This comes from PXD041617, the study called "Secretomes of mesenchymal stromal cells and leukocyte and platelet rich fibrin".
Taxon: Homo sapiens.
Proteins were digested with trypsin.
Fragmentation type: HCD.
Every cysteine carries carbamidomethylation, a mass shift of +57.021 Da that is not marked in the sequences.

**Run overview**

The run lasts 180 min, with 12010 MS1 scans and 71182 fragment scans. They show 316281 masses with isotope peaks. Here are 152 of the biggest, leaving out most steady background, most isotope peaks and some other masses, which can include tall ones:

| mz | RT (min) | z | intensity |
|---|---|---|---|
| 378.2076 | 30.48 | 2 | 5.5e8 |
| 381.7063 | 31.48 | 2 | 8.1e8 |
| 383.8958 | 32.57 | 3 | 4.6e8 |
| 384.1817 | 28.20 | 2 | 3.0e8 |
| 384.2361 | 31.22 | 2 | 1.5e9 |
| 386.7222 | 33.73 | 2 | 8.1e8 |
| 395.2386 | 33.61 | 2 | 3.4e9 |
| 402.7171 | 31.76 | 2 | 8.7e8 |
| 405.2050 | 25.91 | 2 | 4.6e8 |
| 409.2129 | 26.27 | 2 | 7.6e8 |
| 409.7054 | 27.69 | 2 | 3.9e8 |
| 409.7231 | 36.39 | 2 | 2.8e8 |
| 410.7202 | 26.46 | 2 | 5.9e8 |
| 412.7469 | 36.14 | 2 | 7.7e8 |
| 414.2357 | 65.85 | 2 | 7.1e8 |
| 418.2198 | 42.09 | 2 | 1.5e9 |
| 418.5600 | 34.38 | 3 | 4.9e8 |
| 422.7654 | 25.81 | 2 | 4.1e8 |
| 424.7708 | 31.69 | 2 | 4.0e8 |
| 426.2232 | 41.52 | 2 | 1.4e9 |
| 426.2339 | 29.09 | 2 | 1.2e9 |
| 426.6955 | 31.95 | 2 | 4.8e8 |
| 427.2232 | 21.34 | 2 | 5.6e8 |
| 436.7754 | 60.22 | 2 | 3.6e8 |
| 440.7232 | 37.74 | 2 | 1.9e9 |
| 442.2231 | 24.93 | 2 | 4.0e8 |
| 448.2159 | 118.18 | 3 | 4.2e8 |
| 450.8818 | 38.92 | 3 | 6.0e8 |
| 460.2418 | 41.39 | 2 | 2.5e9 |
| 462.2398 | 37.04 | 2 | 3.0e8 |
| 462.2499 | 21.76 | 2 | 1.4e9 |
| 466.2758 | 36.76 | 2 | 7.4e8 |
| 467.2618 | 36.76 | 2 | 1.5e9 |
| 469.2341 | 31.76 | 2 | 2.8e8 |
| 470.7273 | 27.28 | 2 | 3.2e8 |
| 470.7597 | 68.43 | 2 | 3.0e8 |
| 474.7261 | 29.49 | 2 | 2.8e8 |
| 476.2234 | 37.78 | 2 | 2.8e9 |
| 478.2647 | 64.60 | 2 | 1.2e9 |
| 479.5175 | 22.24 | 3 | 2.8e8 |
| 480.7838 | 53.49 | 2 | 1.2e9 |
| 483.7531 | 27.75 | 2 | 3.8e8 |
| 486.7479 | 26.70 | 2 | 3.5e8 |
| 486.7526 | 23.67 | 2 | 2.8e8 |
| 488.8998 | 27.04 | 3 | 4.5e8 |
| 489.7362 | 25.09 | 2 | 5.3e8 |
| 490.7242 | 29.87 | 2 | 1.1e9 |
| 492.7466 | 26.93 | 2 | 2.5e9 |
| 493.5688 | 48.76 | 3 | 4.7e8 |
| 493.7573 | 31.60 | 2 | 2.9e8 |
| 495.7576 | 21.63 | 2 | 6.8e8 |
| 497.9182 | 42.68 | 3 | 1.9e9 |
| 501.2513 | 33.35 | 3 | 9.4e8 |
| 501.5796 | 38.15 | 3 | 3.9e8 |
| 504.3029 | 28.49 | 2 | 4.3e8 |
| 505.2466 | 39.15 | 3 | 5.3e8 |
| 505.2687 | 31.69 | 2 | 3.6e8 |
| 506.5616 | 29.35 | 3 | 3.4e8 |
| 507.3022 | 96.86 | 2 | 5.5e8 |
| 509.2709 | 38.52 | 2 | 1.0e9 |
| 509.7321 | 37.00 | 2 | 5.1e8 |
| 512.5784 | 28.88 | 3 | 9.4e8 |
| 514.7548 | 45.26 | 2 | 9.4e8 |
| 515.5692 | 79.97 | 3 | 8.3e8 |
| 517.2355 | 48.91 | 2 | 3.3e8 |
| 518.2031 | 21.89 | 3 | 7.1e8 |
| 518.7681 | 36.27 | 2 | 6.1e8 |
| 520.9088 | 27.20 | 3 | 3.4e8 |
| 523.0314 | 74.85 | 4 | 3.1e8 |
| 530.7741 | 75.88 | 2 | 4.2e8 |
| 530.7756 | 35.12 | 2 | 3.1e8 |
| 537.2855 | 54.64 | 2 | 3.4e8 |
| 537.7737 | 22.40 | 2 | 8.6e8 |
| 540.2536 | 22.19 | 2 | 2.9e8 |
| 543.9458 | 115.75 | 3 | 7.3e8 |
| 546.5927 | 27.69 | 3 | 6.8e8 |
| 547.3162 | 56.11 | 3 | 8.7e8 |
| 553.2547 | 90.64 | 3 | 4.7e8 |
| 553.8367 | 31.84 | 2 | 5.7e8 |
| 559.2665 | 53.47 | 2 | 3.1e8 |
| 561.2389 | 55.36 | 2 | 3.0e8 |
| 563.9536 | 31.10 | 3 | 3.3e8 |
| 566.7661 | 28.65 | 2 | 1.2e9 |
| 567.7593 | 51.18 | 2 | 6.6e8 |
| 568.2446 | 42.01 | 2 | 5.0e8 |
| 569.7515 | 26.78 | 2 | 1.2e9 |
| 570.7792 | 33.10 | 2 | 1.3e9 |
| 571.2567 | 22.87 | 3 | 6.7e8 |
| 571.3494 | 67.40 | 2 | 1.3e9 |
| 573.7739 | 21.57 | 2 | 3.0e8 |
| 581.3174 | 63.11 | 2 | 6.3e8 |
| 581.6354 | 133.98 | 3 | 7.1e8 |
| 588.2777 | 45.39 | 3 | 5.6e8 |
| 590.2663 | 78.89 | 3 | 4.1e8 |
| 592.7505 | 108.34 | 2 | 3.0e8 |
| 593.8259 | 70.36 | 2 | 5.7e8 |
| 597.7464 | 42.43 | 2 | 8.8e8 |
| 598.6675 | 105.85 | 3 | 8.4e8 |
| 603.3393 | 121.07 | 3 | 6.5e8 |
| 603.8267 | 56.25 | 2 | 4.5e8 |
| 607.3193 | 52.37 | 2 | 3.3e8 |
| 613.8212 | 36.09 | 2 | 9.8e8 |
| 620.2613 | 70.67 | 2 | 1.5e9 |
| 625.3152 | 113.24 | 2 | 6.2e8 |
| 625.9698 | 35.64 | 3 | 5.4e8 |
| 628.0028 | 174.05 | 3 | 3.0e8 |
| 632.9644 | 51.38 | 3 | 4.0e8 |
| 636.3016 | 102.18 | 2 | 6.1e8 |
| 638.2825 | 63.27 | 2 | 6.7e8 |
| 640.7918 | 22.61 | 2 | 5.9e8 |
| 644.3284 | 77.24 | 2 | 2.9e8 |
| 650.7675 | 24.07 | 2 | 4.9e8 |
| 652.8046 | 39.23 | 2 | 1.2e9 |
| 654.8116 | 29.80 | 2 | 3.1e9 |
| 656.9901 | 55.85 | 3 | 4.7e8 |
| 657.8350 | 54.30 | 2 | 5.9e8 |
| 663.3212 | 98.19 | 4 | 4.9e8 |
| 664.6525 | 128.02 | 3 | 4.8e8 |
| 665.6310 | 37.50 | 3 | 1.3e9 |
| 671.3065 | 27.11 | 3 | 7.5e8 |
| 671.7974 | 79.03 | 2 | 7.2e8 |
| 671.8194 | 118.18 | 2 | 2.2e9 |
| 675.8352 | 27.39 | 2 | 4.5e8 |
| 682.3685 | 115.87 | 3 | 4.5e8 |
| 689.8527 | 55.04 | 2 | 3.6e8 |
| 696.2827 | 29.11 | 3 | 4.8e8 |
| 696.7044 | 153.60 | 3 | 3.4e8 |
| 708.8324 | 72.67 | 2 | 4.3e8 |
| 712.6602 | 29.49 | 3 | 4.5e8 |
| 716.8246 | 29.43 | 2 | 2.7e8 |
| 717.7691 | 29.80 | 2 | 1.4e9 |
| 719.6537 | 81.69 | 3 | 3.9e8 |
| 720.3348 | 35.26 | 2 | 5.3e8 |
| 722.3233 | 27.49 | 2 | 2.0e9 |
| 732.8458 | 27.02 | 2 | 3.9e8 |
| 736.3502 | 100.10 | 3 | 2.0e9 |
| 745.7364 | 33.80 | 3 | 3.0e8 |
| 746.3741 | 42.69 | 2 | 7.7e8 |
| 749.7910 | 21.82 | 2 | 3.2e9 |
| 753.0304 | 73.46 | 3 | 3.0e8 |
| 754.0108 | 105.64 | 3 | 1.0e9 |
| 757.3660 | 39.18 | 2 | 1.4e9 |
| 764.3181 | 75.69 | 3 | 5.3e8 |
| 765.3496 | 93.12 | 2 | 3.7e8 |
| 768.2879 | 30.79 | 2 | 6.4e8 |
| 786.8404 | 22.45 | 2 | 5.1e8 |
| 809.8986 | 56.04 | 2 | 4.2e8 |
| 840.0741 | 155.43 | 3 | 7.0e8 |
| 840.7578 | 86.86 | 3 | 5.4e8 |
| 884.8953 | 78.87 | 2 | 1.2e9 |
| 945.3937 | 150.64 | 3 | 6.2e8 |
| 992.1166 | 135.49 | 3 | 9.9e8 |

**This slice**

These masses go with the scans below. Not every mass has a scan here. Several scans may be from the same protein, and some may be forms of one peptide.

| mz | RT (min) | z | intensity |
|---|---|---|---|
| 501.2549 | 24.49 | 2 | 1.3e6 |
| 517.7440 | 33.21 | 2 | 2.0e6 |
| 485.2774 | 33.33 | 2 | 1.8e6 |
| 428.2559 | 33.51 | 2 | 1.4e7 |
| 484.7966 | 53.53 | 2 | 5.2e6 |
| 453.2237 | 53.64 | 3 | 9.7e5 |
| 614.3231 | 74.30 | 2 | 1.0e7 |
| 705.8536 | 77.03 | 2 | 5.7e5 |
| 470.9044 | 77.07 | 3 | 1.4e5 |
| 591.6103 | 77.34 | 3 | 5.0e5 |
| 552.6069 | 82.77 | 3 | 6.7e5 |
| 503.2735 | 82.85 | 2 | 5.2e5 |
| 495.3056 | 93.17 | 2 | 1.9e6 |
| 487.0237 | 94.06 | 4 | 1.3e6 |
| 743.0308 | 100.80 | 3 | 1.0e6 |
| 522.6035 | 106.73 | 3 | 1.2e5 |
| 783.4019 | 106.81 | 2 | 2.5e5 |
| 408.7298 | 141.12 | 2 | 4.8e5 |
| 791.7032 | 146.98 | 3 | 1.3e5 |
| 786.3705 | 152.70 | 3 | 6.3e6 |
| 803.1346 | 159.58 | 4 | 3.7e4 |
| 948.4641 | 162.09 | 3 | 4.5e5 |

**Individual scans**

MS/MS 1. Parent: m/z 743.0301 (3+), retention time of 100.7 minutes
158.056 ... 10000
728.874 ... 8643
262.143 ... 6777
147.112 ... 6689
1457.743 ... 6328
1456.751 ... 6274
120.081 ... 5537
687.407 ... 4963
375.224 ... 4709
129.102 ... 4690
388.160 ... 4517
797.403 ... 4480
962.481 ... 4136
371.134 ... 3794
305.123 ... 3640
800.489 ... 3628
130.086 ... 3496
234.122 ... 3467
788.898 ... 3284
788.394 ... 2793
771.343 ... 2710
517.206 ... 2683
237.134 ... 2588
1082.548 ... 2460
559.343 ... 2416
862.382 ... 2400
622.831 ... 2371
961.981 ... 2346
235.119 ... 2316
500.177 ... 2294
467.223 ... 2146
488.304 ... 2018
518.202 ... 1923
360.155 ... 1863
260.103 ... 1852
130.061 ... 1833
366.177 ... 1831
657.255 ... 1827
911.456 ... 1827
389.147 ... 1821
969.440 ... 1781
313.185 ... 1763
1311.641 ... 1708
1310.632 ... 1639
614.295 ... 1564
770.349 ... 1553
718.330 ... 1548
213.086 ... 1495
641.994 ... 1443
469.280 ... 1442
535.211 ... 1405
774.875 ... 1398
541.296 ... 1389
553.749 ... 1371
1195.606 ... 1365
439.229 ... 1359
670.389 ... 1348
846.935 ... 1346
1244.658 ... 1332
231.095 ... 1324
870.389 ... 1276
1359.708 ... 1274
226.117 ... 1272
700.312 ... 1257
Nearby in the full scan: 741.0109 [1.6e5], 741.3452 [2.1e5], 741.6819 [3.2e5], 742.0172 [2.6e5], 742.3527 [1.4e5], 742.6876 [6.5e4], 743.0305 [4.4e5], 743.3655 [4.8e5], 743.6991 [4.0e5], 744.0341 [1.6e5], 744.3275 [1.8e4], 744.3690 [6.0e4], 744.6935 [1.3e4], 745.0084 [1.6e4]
Proposed peptide: (carb)-NFTEVHPDYGSHIQALLDK
Est. probability: 90%
Peak labels: 120.081 (Imm-F); 129.102 (y1-H2O); 130.061 (a1); 130.086 (y1-NH3); 147.112 (y1); 158.056 (b1); 213.086 (int PD); 231.095 (int TE); 235.119 (int HP); 237.134 (int VH); 262.143 (y2); 305.123 (b2); 313.185 (int IQA); 366.177 (int EVH); 375.224 (y3); 388.160 (b3-H2O); 389.147 (b3-NH3); 467.223 (int TEVH); 469.280 (y8(2+)); 488.304 (y4); 517.206 (b4-H2O); 535.211 (b4); 541.296 (y10(2+)); 559.343 (y5); 622.831 (y11(2+)); 687.407 (y6); 728.874 (y13(2+)); 771.343 (b6); 788.394 (y14-H2O(2+)); 788.898 (y14-NH3(2+)); 797.403 (y14(2+)); 800.489 (y7); 846.935 (y15(2+)); 870.389 (b15(2+)); 911.456 (y16(2+)); 961.981 (y17(2+)); 962.481 (y17(2+) iso1); 1244.658 (y11); 1359.708 (y12); 1456.751 (y13); 1457.743 (y13 iso1)

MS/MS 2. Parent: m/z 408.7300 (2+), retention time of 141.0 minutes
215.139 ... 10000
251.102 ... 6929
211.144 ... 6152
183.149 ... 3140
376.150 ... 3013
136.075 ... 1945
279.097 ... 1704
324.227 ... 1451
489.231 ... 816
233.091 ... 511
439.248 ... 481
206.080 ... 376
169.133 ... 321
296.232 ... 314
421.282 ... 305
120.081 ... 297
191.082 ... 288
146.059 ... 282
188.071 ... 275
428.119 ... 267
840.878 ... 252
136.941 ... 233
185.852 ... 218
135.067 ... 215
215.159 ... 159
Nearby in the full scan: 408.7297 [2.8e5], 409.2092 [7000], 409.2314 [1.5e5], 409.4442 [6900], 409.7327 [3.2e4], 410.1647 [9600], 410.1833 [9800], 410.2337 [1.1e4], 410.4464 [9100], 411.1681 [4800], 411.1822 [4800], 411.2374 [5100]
Proposed peptide: DYPLIPV
Est. probability: 95%
Peak labels: 136.075 (Imm-Y); 183.149 (int PL-CO); 211.144 (int PL); 215.139 (y2); 251.102 (a2); 279.097 (b2); 324.227 (int PLI); 376.150 (b3); 421.282 (int PLIP); 489.231 (b4)

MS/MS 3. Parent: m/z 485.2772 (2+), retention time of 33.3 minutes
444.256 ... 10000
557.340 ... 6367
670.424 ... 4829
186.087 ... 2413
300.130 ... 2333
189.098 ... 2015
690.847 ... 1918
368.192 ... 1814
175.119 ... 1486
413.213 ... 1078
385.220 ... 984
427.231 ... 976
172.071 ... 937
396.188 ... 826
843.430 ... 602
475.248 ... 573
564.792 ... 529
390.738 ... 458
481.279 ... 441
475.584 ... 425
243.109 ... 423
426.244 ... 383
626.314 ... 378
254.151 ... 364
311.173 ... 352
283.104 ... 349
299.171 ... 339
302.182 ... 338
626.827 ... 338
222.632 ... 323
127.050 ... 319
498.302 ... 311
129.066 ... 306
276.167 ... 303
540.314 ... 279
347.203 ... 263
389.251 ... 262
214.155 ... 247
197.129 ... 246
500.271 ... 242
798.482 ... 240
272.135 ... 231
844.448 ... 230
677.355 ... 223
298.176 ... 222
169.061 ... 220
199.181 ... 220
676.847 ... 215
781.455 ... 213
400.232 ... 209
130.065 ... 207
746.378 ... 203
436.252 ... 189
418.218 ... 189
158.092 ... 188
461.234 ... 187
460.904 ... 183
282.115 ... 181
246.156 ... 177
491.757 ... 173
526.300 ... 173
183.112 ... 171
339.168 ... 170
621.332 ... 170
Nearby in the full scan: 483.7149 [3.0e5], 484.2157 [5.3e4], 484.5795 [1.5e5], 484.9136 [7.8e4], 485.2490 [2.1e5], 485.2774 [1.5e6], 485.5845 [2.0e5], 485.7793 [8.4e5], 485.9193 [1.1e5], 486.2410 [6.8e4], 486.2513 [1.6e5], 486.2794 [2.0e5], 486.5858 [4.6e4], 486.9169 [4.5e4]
Proposed peptide: GGGQIIPTAR
Est. probability: 99%
Peak labels: 158.092 (y1-NH3); 172.071 (b3); 175.119 (y1); 186.087 (int GQ); 243.109 (int GGQ); 246.156 (y2); 272.135 (a4); 283.104 (b4-NH3); 299.171 (int GQI); 300.130 (b4); 347.203 (y3); 385.220 (a5); 390.738 (y7-H2O(2+)); 396.188 (b5-NH3); 413.213 (b5); 426.244 (y4-H2O); 427.231 (y4-NH3); 444.256 (y4); 498.302 (a6); 526.300 (b6); 540.314 (y5-NH3); 557.340 (y5); 670.424 (y6); 781.455 (y7-NH3); 798.482 (y7)

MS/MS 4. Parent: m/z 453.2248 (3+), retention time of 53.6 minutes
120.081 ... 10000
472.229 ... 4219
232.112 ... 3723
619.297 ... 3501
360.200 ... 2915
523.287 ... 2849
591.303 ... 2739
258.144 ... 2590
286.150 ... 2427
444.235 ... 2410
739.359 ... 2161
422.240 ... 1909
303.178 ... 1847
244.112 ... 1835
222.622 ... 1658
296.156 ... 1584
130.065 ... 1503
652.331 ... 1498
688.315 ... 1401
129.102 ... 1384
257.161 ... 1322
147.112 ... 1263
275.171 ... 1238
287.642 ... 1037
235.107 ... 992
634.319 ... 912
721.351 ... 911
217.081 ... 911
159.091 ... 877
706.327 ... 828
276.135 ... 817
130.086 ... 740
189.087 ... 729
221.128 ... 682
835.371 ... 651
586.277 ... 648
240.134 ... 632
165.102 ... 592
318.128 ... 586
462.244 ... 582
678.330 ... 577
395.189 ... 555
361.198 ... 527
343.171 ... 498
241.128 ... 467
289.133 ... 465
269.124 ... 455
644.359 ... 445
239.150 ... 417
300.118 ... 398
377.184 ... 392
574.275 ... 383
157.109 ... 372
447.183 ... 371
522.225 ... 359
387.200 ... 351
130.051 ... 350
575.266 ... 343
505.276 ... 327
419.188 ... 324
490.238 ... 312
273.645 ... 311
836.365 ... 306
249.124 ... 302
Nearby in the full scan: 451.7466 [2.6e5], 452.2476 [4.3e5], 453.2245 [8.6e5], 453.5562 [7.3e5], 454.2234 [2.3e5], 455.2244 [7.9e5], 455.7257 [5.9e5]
Proposed peptide: REWFSETFQK
Est. probability: 99%
Peak labels: 120.081 (Imm-F); 129.102 (y1-H2O); 130.086 (y1-NH3); 147.112 (y1); 159.091 (Imm-W); 189.087 (int SE-CO); 217.081 (int SE); 221.128 (int TF-CO); 235.107 (int FS); 249.124 (int TF); 257.161 (y2-H2O); 258.144 (y2-NH3); 269.124 (b2-NH3); 275.171 (y2); 276.135 (int FQ); 286.150 (b2); 300.118 (int SET-H2O); 318.128 (int SET); 377.184 (int TFQ); 422.240 (y3); 444.235 (a3); 472.229 (b3); 505.276 (y4-H2O); 523.287 (y4); 591.303 (a4); 619.297 (b4); 634.319 (y5-H2O); 652.331 (y5); 678.330 (a5); 688.315 (b5-H2O); 706.327 (b5); 721.351 (y6-H2O); 739.359 (y6); 835.371 (b6)

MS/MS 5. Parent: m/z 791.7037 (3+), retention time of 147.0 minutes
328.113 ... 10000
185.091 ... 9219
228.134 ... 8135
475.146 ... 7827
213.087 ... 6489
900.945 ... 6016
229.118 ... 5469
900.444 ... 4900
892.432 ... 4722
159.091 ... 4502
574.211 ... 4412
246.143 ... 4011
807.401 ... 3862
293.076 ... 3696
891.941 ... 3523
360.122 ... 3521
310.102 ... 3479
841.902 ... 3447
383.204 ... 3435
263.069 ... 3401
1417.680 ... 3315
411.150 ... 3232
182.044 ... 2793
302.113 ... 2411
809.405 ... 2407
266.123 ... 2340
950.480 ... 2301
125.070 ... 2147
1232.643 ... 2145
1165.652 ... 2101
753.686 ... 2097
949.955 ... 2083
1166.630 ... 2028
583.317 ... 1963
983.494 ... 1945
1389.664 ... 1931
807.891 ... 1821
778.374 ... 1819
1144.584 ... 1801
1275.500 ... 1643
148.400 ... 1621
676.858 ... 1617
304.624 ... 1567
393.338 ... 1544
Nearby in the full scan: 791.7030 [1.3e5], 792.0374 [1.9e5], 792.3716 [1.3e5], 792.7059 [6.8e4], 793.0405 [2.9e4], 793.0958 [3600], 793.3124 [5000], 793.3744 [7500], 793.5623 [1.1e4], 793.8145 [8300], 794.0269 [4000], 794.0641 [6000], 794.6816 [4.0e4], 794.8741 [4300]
Proposed peptide: DPDM(ox)VWDFWSLRPESLHQV
Est. probability: 99%
Peak labels: 159.091 (Imm-W); 185.091 (a2); 213.087 (b2); 228.134 (y2-H2O); 229.118 (y2-NH3); 246.143 (y2); 263.069 (int DM(ox)); 266.123 (int HQ); 302.113 (int WD); 310.102 (b3-H2O); 328.113 (b3); 360.122 (int PDM(ox)); 383.204 (y3); 411.150 (b4-CH4SO); 475.146 (b4); 574.211 (b5); 583.317 (y5); 807.401 (y13(2+)); 809.405 (y7); 891.941 (y14-NH3(2+)); 900.444 (y14(2+)); 900.945 (y14(2+) iso1)

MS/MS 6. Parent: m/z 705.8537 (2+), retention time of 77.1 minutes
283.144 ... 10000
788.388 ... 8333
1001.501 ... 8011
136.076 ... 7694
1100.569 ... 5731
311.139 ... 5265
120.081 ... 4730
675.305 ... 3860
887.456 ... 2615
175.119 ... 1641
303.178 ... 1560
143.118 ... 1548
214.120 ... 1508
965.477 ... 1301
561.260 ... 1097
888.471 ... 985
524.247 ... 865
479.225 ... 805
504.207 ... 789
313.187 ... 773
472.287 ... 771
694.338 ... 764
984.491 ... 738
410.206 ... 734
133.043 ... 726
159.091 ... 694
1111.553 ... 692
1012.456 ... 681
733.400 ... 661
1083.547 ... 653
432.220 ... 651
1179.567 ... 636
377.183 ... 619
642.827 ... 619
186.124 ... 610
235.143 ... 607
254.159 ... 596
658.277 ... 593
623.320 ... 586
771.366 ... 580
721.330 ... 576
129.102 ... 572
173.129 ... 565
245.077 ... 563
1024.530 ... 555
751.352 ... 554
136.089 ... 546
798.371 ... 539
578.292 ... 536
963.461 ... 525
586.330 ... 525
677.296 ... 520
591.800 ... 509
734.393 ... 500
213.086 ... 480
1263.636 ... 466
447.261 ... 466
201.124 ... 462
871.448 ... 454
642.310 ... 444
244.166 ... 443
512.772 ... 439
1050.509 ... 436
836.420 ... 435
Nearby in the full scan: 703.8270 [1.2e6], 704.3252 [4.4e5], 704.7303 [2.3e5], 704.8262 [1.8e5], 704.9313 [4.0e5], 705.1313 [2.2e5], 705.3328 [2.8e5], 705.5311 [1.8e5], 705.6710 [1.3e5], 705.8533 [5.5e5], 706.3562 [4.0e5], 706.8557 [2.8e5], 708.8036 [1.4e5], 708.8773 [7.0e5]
Proposed peptide: FYVNVLNEEQR
Est. probability: 99%
Peak labels: 120.081 (Imm-F); 136.076 (Imm-Y); 175.119 (y1); 186.124 (int VN-CO); 214.120 (int VN); 283.144 (a2); 303.178 (y2); 311.139 (b2); 313.187 (int VNV); 377.183 (int YVN); 410.206 (b3); 432.220 (y3); 524.247 (b4); 561.260 (y4); 623.320 (b5); 658.277 (y5-NH3); 675.305 (y5); 771.366 (y6-NH3); 788.388 (y6); 887.456 (y7); 1001.501 (y8); 1083.547 (y9-NH3); 1100.569 (y9); 1263.636 (y10)

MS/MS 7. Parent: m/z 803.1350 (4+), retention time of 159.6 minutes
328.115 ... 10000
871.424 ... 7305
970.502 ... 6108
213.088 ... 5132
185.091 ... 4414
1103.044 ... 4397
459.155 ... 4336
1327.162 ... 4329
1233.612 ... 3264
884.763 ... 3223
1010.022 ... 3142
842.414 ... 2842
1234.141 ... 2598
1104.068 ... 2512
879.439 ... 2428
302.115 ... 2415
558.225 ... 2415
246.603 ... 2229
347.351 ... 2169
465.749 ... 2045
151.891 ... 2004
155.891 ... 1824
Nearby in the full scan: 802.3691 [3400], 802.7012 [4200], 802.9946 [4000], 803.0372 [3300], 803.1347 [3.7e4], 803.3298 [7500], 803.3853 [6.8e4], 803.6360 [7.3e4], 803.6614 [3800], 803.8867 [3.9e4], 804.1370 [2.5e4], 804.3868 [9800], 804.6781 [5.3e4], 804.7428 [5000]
Proposed peptide: DPDMVWDFWSLRPESLHQVSFLFSDR
Est. probability: 90%
Peak labels: 185.091 (a2); 213.088 (b2); 302.115 (int WD); 328.115 (b3); 459.155 (b4); 558.225 (b5); 871.424 (y7); 884.763 (y21(3+)); 970.502 (y8); 1233.612 (y20(2+))

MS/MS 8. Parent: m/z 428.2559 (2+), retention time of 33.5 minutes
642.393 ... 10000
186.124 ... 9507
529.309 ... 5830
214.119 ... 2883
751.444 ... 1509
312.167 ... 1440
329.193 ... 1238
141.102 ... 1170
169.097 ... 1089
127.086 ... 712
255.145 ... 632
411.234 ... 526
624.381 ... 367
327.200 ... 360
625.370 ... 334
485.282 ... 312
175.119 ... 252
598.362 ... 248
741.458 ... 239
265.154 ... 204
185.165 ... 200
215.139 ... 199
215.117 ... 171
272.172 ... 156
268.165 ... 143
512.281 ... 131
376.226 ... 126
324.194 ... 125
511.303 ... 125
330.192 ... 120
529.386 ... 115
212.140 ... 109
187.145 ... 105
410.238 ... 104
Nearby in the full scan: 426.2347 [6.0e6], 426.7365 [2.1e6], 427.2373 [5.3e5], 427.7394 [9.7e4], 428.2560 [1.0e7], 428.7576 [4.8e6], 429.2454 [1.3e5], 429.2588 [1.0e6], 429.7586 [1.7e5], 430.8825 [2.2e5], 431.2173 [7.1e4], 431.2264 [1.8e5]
Proposed peptide: NVITVGPR
Est. probability: 99%
Peak labels: 175.119 (y1); 186.124 (a2); 187.145 (int IT-CO); 214.119 (b2); 215.139 (int IT); 255.145 (y2-NH3); 272.172 (y2); 312.167 (y3-NH3); 327.200 (b3); 329.193 (y3); 410.238 (b4-H2O); 411.234 (y4-NH3); 511.303 (y5-H2O); 512.281 (y5-NH3); 529.309 (y5); 624.381 (y6-H2O); 625.370 (y6-NH3); 642.393 (y6); 741.458 (y7)

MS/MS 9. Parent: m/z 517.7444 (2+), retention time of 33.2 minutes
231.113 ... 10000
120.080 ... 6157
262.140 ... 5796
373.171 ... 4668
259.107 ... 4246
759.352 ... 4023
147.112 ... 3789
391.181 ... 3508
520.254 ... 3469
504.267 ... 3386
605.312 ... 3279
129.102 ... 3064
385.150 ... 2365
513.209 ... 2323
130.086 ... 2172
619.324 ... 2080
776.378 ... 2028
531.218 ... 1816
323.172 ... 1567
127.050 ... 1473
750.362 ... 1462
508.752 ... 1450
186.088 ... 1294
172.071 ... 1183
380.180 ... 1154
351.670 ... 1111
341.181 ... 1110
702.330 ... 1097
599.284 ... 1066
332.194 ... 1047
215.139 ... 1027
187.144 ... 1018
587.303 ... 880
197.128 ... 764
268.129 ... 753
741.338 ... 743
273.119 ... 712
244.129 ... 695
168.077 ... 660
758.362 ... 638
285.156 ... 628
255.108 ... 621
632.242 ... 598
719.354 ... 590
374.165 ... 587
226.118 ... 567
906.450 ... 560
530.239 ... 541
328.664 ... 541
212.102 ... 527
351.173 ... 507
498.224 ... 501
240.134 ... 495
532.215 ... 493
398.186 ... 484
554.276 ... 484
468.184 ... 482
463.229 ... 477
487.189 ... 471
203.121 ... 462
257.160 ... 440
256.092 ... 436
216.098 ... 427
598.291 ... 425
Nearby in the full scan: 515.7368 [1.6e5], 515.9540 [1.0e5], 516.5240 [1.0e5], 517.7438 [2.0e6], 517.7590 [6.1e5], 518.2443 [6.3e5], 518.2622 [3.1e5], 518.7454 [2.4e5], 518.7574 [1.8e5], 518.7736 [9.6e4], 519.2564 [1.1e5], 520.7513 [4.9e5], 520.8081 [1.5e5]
Proposed peptide: (pyro)-EFGNTLEDK
Est. probability: 75%
Peak labels: 120.080 (Imm-F); 129.102 (y1-H2O); 130.086 (y1-NH3); 147.112 (y1); 172.071 (int GN); 187.144 (int TL-CO); 197.128 (int TL-H2O); 215.139 (int TL); 216.098 (int NT); 231.113 (a2); 244.129 (y2-H2O); 255.108 (int GNT-H2O); 259.107 (b2); 262.140 (y2); 273.119 (int GNT); 351.173 (y6-H2O(2+)); 351.670 (y6-NH3(2+)); 373.171 (y3-H2O); 380.180 (y7-NH3(2+)); 391.181 (y3); 504.267 (y4); 513.209 (b5-H2O); 531.218 (b5); 587.303 (y5-H2O); 605.312 (y5); 702.330 (y6-NH3); 719.354 (y6); 758.362 (y7-H2O); 759.352 (y7-NH3); 776.378 (y7)

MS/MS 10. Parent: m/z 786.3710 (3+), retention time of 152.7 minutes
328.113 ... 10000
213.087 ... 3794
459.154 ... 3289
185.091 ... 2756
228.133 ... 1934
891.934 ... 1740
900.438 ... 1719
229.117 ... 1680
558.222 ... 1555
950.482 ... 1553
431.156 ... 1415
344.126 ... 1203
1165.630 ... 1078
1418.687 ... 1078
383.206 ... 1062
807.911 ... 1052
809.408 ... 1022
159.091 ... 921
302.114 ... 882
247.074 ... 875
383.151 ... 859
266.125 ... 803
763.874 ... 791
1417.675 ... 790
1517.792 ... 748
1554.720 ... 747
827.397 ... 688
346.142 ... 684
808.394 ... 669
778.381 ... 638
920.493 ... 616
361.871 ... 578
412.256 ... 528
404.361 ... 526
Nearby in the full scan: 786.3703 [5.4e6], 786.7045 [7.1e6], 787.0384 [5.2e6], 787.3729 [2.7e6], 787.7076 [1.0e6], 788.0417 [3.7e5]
Compared with scan 5, this peptide measures about 16.00 Da lighter. Shared peaks include scan 5's b2, b3, y3, y7 and y14(2+). Shifted by that mass: that scan's b4 to 459.154, b5 to 558.222.
Proposed peptide: DPDMVWDFWSLRPESLHQV
Est. probability: 90%
Peak labels: 159.091 (Imm-W); 185.091 (a2); 213.087 (b2); 228.133 (y2-H2O); 229.117 (y2-NH3); 247.074 (int DM); 266.125 (int HQ); 302.114 (int WD); 328.113 (b3); 344.126 (int PDM); 346.142 (int DMV); 383.206 (y3); 431.156 (a4); 459.154 (b4); 558.222 (b5); 809.408 (y7); 891.934 (y14-NH3(2+)); 900.438 (y14(2+)); 1165.630 (y10)

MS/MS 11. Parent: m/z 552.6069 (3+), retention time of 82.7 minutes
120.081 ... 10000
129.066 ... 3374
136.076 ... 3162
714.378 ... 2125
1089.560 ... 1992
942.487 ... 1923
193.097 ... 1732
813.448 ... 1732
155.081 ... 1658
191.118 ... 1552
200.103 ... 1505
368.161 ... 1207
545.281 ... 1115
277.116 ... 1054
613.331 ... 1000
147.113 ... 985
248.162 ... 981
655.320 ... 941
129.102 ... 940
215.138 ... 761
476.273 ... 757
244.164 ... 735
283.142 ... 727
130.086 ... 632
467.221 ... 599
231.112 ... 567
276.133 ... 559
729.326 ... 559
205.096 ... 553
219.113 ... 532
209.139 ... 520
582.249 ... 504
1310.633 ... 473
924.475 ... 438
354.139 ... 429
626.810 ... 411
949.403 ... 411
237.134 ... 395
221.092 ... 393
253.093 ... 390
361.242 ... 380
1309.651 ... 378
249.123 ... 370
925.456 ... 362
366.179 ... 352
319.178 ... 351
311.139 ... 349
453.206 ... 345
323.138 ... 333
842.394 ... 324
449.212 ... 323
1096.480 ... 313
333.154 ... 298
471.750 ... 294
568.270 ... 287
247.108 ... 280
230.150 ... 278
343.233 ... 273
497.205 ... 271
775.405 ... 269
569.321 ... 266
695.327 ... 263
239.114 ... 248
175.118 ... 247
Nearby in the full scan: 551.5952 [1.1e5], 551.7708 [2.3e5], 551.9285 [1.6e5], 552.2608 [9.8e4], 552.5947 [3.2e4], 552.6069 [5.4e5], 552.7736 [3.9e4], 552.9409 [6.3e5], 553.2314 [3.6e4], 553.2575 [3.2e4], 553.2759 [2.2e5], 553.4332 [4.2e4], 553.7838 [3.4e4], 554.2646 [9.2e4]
Proposed peptide: AGAFGYFEVTHDITK
Est. probability: 99%
Peak labels: 120.081 (Imm-F); 129.066 (b2); 129.102 (y1-H2O); 130.086 (y1-NH3); 136.076 (Imm-Y); 147.113 (y1); 191.118 (int AF-CO); 193.097 (int GY-CO); 200.103 (b3); 205.096 (int FG); 215.138 (int IT); 219.113 (int AF); 221.092 (int GY); 230.150 (y2-H2O); 239.114 (int TH); 248.162 (y2); 249.123 (int FE-CO); 253.093 (int HD); 276.133 (int GAF); 277.116 (int FE); 283.142 (int YF-CO); 311.139 (int YF); 333.154 (int GAFG); 343.233 (y3-H2O); 354.139 (int THD); 361.242 (y3); 366.179 (int HDI); 368.161 (int FGY); 453.206 (int VTHD); 467.221 (int EVTH); 471.750 (y8(2+)); 476.273 (y4); 497.205 (int GYFE); 545.281 (y9(2+)); 613.331 (y5); 626.810 (y10(2+)); 655.320 (y11(2+)); 714.378 (y6); 813.448 (y7); 924.475 (y8-H2O); 925.456 (y8-NH3); 942.487 (y8); 1089.560 (y9); 1309.651 (y11)

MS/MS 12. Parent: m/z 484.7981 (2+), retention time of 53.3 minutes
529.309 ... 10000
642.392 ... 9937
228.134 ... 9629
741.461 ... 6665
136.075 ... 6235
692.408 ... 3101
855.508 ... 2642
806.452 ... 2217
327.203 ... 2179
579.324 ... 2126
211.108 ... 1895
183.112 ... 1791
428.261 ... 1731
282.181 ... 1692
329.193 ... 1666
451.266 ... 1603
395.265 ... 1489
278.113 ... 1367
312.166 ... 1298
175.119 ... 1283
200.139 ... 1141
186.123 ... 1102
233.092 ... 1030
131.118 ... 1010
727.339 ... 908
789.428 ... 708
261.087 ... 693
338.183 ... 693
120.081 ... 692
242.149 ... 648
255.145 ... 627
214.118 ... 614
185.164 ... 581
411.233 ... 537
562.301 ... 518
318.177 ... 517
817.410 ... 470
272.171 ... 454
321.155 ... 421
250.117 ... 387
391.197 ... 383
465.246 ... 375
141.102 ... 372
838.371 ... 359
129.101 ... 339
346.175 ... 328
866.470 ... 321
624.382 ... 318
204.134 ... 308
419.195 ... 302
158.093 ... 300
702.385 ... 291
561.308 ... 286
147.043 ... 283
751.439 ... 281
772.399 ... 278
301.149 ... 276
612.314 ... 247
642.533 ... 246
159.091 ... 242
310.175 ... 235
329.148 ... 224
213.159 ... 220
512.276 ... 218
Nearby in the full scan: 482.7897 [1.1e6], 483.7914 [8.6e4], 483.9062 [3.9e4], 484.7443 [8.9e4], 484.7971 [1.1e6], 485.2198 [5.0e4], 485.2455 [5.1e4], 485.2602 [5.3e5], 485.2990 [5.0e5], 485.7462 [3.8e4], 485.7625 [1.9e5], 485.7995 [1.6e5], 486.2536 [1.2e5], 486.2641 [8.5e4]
Relative to scan 8, the neutral mass is about 113.08 Da heavier. The peaks in common include that scan's y1, y2, y3, y5, y6 and y7. Shifted by that mass: that scan's b2 to 327.203 (b3 here).
Proposed peptide: LNVITVGPR
Est. probability: 99%
Peak labels: 158.093 (y1-NH3); 175.119 (y1); 185.164 (int VI-CO); 186.123 (int NV-CO); 200.139 (a2); 211.108 (b2-NH3); 213.159 (int VI); 214.118 (int NV); 228.134 (b2); 255.145 (y2-NH3); 272.171 (y2); 310.175 (b3-NH3); 312.166 (y3-NH3); 327.203 (b3); 329.193 (y3); 411.233 (y4-NH3); 428.261 (y4); 529.309 (y5); 624.382 (y6-H2O); 642.392 (y6); 741.461 (y7); 855.508 (y8)

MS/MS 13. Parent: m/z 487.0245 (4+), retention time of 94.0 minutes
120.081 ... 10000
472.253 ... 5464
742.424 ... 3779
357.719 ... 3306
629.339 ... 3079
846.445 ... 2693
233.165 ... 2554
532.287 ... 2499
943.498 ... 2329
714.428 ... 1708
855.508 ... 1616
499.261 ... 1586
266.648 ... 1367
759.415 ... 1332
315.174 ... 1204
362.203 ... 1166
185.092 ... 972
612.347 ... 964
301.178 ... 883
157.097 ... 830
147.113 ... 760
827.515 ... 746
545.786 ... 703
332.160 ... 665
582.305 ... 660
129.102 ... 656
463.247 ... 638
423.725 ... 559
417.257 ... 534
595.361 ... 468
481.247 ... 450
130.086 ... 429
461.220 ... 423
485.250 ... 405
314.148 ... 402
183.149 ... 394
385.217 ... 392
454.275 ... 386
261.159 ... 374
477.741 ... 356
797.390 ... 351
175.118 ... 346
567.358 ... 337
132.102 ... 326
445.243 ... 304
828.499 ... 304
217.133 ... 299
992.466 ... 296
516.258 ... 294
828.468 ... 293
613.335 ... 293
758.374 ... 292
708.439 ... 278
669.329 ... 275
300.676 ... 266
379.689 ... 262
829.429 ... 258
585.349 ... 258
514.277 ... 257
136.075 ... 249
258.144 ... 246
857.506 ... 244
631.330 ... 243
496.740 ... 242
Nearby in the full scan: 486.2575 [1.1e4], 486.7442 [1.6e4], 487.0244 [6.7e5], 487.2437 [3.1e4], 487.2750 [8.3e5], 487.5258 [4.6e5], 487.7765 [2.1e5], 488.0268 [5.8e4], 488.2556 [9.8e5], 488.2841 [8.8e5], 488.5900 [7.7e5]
Proposed peptide: FIRDPILFPSFIHSQK
Est. probability: 99%
Peak labels: 120.081 (Imm-F); 129.102 (y1-H2O); 130.086 (y1-NH3); 147.113 (y1); 157.097 (int PS-CO); 185.092 (int PS); 233.165 (a2); 258.144 (y2-NH3); 261.159 (b2); 266.648 (b4(2+)); 314.148 (int FPS-H2O); 315.174 (b5(2+)); 332.160 (int FPS); 362.203 (y3); 385.217 (int IRD); 417.257 (b3); 423.725 (y7(2+)); 445.243 (int LFPS); 463.247 (y8-H2O(2+)); 472.253 (y8(2+)); 481.247 (y4-H2O); 485.250 (int SFIH); 499.261 (y4); 514.277 (b4-H2O); 532.287 (b4); 545.786 (y9(2+)); 582.305 (int PSFIH); 612.347 (y5); 629.339 (b5); 714.428 (a6); 742.424 (b6); 759.415 (y6); 827.515 (a7); 846.445 (y7); 855.508 (b7); 943.498 (y8)

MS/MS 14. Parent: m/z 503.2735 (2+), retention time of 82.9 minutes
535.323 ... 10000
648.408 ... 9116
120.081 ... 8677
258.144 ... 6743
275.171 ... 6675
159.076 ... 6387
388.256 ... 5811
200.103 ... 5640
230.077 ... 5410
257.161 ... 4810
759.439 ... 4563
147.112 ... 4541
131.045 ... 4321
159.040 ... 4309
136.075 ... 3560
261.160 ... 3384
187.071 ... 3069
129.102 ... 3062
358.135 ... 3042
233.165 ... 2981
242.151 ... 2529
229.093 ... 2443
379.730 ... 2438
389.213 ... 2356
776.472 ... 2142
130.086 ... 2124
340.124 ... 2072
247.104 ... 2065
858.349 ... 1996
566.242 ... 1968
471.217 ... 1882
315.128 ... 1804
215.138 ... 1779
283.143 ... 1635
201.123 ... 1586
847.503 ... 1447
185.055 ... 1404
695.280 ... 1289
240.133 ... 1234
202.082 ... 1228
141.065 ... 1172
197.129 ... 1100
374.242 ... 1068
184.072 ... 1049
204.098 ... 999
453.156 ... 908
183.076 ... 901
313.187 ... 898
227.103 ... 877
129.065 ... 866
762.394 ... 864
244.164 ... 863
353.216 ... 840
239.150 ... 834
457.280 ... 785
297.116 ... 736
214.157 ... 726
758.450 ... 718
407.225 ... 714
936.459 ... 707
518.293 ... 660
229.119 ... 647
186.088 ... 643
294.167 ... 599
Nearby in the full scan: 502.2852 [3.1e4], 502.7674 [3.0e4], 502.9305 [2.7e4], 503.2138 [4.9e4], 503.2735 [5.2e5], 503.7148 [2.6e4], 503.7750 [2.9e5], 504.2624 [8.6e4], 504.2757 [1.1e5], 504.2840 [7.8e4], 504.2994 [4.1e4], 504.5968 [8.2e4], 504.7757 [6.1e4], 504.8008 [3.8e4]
Proposed peptide: (carb)-DAQIFIQK
Est. probability: 45%
Other possibilities: (carb)-DAQLFIQK (confidence 45%)
The I/L forms fit the peaks equally well.
Peak labels for the first candidate: 120.081 (Imm-F); 129.102 (y1-H2O); 130.086 (y1-NH3); 131.045 (a1); 147.112 (y1); 159.040 (b1); 200.103 (int AQ); 202.082 (a2); 214.157 (int QI-CO); 230.077 (b2); 233.165 (int IF-CO); 242.151 (int QI); 257.161 (y2-H2O); 258.144 (y2-NH3); 261.160 (int IF); 275.171 (y2); 313.187 (int AQI); 340.124 (b3-H2O); 358.135 (b3); 374.242 (int IFI); 388.256 (y3); 471.217 (b4); 518.293 (y4-NH3); 535.323 (y4); 648.408 (y5); 759.439 (y6-NH3); 776.472 (y6); 847.503 (y7)

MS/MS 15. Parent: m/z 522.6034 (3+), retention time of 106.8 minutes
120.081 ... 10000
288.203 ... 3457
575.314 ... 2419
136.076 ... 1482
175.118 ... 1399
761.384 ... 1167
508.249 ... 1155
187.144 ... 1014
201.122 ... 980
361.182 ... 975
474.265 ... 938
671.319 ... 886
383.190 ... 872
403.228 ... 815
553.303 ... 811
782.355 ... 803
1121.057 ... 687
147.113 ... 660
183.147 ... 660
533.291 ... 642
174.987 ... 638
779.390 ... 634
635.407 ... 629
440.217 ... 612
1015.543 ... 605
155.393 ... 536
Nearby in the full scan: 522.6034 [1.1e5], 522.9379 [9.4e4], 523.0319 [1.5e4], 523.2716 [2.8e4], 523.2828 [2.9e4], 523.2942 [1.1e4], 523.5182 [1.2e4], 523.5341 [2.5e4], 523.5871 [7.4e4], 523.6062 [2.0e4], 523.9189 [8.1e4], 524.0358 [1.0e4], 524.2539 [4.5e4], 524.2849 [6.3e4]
Proposed peptide: LPVNESFGFTADLR
Est. probability: 99%
Peak labels: 120.081 (Imm-F); 175.118 (y1); 183.147 (a2); 288.203 (y2); 403.228 (y3); 474.265 (y4); 553.303 (b5); 575.314 (y5); 761.384 (y7-H2O)

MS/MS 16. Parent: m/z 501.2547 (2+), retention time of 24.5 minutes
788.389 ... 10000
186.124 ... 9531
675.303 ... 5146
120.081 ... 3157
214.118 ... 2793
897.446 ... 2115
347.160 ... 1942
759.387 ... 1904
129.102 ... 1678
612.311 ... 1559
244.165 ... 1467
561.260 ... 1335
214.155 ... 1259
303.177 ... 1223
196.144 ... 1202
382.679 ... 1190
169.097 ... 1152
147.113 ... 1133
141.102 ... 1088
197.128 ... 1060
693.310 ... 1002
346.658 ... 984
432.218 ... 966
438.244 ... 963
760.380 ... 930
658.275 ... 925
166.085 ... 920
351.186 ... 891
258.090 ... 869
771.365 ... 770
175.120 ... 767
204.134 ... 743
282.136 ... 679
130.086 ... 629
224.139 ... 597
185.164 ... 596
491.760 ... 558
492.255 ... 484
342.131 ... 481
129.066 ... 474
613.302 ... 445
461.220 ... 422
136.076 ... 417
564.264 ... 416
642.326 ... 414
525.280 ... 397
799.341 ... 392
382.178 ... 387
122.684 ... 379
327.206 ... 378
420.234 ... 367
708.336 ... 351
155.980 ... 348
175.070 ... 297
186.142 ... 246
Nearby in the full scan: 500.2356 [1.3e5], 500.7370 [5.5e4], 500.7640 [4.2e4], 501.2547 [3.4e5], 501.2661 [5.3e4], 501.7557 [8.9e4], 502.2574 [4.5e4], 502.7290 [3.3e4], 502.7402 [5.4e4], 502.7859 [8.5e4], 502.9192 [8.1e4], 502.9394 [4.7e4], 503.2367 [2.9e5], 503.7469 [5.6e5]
Relative to scan 6, this peptide measures about 409.20 Da lighter. Recurring here: that scan's y1, y2, y3, y4, y5 and y6. Moved by the same mass: that scan's b5 to 214.118 (b2 here).
Proposed peptide: NVLNEEQR
Est. probability: 99%
Peak labels: 175.120 (y1); 186.124 (a2); 214.118 (b2); 303.177 (y2); 327.206 (b3); 432.218 (y3); 561.260 (y4); 658.275 (y5-NH3); 675.303 (y5); 771.365 (y6-NH3); 788.389 (y6)

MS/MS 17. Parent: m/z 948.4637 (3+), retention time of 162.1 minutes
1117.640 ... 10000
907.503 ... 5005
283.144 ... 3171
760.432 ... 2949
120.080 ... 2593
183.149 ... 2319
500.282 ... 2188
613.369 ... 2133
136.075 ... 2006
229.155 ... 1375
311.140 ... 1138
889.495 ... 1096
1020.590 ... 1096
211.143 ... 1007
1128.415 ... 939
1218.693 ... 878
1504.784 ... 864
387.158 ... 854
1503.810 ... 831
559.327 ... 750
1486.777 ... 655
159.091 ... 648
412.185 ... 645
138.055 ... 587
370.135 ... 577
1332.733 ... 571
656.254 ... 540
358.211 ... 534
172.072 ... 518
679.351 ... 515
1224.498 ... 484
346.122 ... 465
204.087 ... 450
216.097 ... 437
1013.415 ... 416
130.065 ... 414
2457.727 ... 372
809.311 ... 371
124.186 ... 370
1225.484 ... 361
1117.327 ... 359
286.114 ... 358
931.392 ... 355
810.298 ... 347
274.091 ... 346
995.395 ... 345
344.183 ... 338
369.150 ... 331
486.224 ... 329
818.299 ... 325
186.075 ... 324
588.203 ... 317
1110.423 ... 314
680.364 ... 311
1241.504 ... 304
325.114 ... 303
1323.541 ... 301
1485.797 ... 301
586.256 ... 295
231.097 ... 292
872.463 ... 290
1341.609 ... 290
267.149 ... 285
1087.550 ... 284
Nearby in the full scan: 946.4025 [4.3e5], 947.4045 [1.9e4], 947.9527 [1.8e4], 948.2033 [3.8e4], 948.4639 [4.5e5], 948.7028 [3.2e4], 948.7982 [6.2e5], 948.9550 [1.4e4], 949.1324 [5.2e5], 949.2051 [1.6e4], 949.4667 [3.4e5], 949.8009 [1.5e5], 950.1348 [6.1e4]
Proposed peptide: FYTEDGNWDLVGNNTPIFFIRDPI
Est. probability: 99%
Peak labels: 120.080 (Imm-F); 136.075 (Imm-Y); 159.091 (Imm-W); 172.072 (int GN); 211.143 (y2-H2O); 216.097 (int NT); 229.155 (y2); 231.097 (int TE); 283.144 (a2); 286.114 (int GNN); 311.140 (b2); 344.183 (y3); 346.122 (int TED); 358.211 (int PIF); 412.185 (b3); 500.282 (y4); 559.327 (y9(2+)); 613.369 (y5); 656.254 (b5); 760.432 (y6); 809.311 (b7-H2O); 810.298 (b7-NH3); 889.495 (y7-H2O); 907.503 (y7); 995.395 (b8-H2O); 1013.415 (b8); 1020.590 (y8); 1110.423 (b9-H2O); 1117.640 (y9); 1128.415 (b9); 1218.693 (y10); 1224.498 (b10-NH3); 1241.504 (b10); 1323.541 (b11-NH3); 1332.733 (y11); 1485.797 (y13-H2O); 1486.777 (y13-NH3); 1503.810 (y13)

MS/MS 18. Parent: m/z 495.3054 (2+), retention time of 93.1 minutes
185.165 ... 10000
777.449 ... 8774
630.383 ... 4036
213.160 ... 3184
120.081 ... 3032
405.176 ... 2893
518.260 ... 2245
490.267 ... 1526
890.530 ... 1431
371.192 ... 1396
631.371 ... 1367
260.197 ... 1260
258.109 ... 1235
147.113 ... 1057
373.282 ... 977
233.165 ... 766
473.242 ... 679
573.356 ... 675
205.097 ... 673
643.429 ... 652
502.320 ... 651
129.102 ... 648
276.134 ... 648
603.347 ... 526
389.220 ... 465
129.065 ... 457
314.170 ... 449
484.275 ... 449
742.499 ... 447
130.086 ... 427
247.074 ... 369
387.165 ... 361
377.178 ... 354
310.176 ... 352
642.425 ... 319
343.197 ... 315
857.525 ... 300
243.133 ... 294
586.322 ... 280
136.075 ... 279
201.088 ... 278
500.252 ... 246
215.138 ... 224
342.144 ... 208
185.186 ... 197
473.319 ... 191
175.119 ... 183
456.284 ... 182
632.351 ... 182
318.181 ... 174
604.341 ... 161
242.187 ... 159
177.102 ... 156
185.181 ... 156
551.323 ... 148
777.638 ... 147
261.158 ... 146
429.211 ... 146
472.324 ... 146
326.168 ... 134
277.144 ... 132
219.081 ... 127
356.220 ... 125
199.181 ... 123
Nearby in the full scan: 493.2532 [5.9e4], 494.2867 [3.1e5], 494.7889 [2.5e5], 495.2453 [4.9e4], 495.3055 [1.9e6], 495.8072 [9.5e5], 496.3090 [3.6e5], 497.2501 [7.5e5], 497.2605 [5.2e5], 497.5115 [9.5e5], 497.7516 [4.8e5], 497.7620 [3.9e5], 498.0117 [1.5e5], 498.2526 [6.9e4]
Proposed peptide: VLFGAEILK
Est. probability: 99%
Peak labels: 120.081 (Imm-F); 129.065 (int GA); 129.102 (y1-H2O); 130.086 (y1-NH3); 147.113 (y1); 177.102 (int FG-CO); 185.165 (a2); 201.088 (int AE); 205.097 (int FG); 213.160 (b2); 215.138 (int EI-CO); 233.165 (int LF-CO); 242.187 (y2-H2O); 243.133 (int EI); 258.109 (int GAE); 260.197 (y2); 261.158 (int LF); 276.134 (int FGA); 314.170 (int AEI); 318.181 (int LFG); 356.220 (int EIL); 371.192 (int GAEI); 373.282 (y3); 389.220 (int LFGA); 405.176 (int FGAE); 502.320 (y4); 573.356 (y5); 630.383 (y6); 777.449 (y7); 890.530 (y8)

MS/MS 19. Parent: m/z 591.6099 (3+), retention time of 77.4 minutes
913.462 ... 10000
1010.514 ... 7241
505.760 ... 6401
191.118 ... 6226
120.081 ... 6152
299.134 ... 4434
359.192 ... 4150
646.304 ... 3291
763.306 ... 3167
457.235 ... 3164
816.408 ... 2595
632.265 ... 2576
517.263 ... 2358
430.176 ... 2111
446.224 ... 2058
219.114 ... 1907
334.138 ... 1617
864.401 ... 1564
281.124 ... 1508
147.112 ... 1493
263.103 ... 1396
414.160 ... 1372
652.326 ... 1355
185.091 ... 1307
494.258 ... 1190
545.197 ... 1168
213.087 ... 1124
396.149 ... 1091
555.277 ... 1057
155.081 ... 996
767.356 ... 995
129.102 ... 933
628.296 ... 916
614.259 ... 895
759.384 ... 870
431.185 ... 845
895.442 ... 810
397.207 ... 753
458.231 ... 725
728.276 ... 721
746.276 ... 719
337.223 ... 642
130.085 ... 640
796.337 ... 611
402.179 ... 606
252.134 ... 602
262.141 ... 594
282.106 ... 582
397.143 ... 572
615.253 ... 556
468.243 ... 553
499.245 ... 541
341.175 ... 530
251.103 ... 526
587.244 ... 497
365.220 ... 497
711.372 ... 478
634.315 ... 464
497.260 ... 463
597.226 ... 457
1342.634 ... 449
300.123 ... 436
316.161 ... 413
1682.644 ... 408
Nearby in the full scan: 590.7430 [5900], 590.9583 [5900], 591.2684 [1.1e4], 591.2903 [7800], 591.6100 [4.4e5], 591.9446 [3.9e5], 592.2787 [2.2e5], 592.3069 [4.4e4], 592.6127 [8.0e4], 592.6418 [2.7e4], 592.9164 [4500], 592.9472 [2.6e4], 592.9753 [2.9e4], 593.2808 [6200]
Proposed peptide: AFDPSNMPPGIEASPDK
Est. probability: 99%
Peak labels: 120.081 (Imm-F); 129.102 (y1-H2O); 130.085 (y1-NH3); 147.112 (y1); 155.081 (int PG); 185.091 (int PS); 191.118 (a2); 213.087 (int DP); 219.114 (b2); 252.134 (int PPG); 262.141 (y2); 263.103 (int FD); 281.124 (int PSN-H2O); 299.134 (int PSN); 334.138 (b3); 341.175 (y3-H2O); 359.192 (y3); 365.220 (int PPGI); 397.207 (int PGIE); 414.160 (int DPSN); 430.176 (int PSNM); 431.185 (b4); 446.224 (y4); 457.235 (y9(2+)); 468.243 (int PGIEA); 494.258 (int PPGIE); 499.245 (y5-H2O); 505.760 (y10(2+)); 517.263 (y5); 555.277 (int PGIEAS); 614.259 (b6-H2O); 628.296 (y12(2+)); 632.265 (b6); 646.304 (y6); 746.276 (b7-NH3); 759.384 (y7); 763.306 (b7); 816.408 (y8); 895.442 (y9-H2O); 913.462 (y9); 1010.514 (y10); 1342.634 (y13)

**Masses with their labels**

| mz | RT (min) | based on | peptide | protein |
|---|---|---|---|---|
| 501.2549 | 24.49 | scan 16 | NVLNEEQR | CAT |
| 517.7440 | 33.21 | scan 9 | (pyro)-EFGNTLEDK (uncertain) | APOC1, if the peptide is right |
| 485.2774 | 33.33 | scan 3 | GGGQIIPTAR | EEF2 (or a close relative) |
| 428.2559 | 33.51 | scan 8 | NVITVGPR | CAT |
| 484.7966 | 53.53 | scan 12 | LNVITVGPR | CAT |
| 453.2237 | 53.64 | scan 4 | REWFSETFQK | APOC1 |
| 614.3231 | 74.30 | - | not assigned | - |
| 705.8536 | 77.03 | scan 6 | FYVNVLNEEQR | CAT |
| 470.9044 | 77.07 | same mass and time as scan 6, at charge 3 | FYVNVLNEEQR | CAT |
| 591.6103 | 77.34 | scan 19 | AFDPSNMPPGIEASPDK | CAT |
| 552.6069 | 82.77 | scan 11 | AGAFGYFEVTHDITK | CAT |
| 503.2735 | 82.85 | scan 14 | (carb)-DAQIFIQK (I or L uncertain) | CAT |
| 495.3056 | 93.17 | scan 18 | VLFGAEILK | TALDO1 |
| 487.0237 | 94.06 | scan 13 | FIRDPILFPSFIHSQK | CAT |
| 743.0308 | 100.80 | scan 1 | (carb)-NFTEVHPDYGSHIQALLDK | CAT |
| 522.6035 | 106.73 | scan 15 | LPVNESFGFTADLR | EEF2 |
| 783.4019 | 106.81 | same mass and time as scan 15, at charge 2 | LPVNESFGFTADLR | EEF2 |
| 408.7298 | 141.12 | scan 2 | DYPLIPV | CAT |
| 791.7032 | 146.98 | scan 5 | DPDM(ox)VWDFWSLRPESLHQV | CAT |
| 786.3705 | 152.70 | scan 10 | DPDMVWDFWSLRPESLHQV | CAT |
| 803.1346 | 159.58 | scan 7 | DPDMVWDFWSLRPESLHQVSFLFSDR | CAT |
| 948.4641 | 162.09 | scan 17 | FYTEDGNWDLVGNNTPIFFIRDPI | CAT |

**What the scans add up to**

- Scans 1, 2, 5, 6, 7, 8, 10, 11, 12, 13, 14, 16, 17 and 19: 13 peptides of Catalase (CAT, P04040). These scans cover residues 39-47, 79-93, 136-169, 178-203, 307-313, 333-349, 446-456, 469-476 and 481-499 of its 527 residues.
- Scans 3 and 15: 2 peptides of Elongation factor 2 (EEF2, P13639). These scans cover residues 717-726 and 788-801 of its 858 residues. 1 of the peptides could also come from a close relative.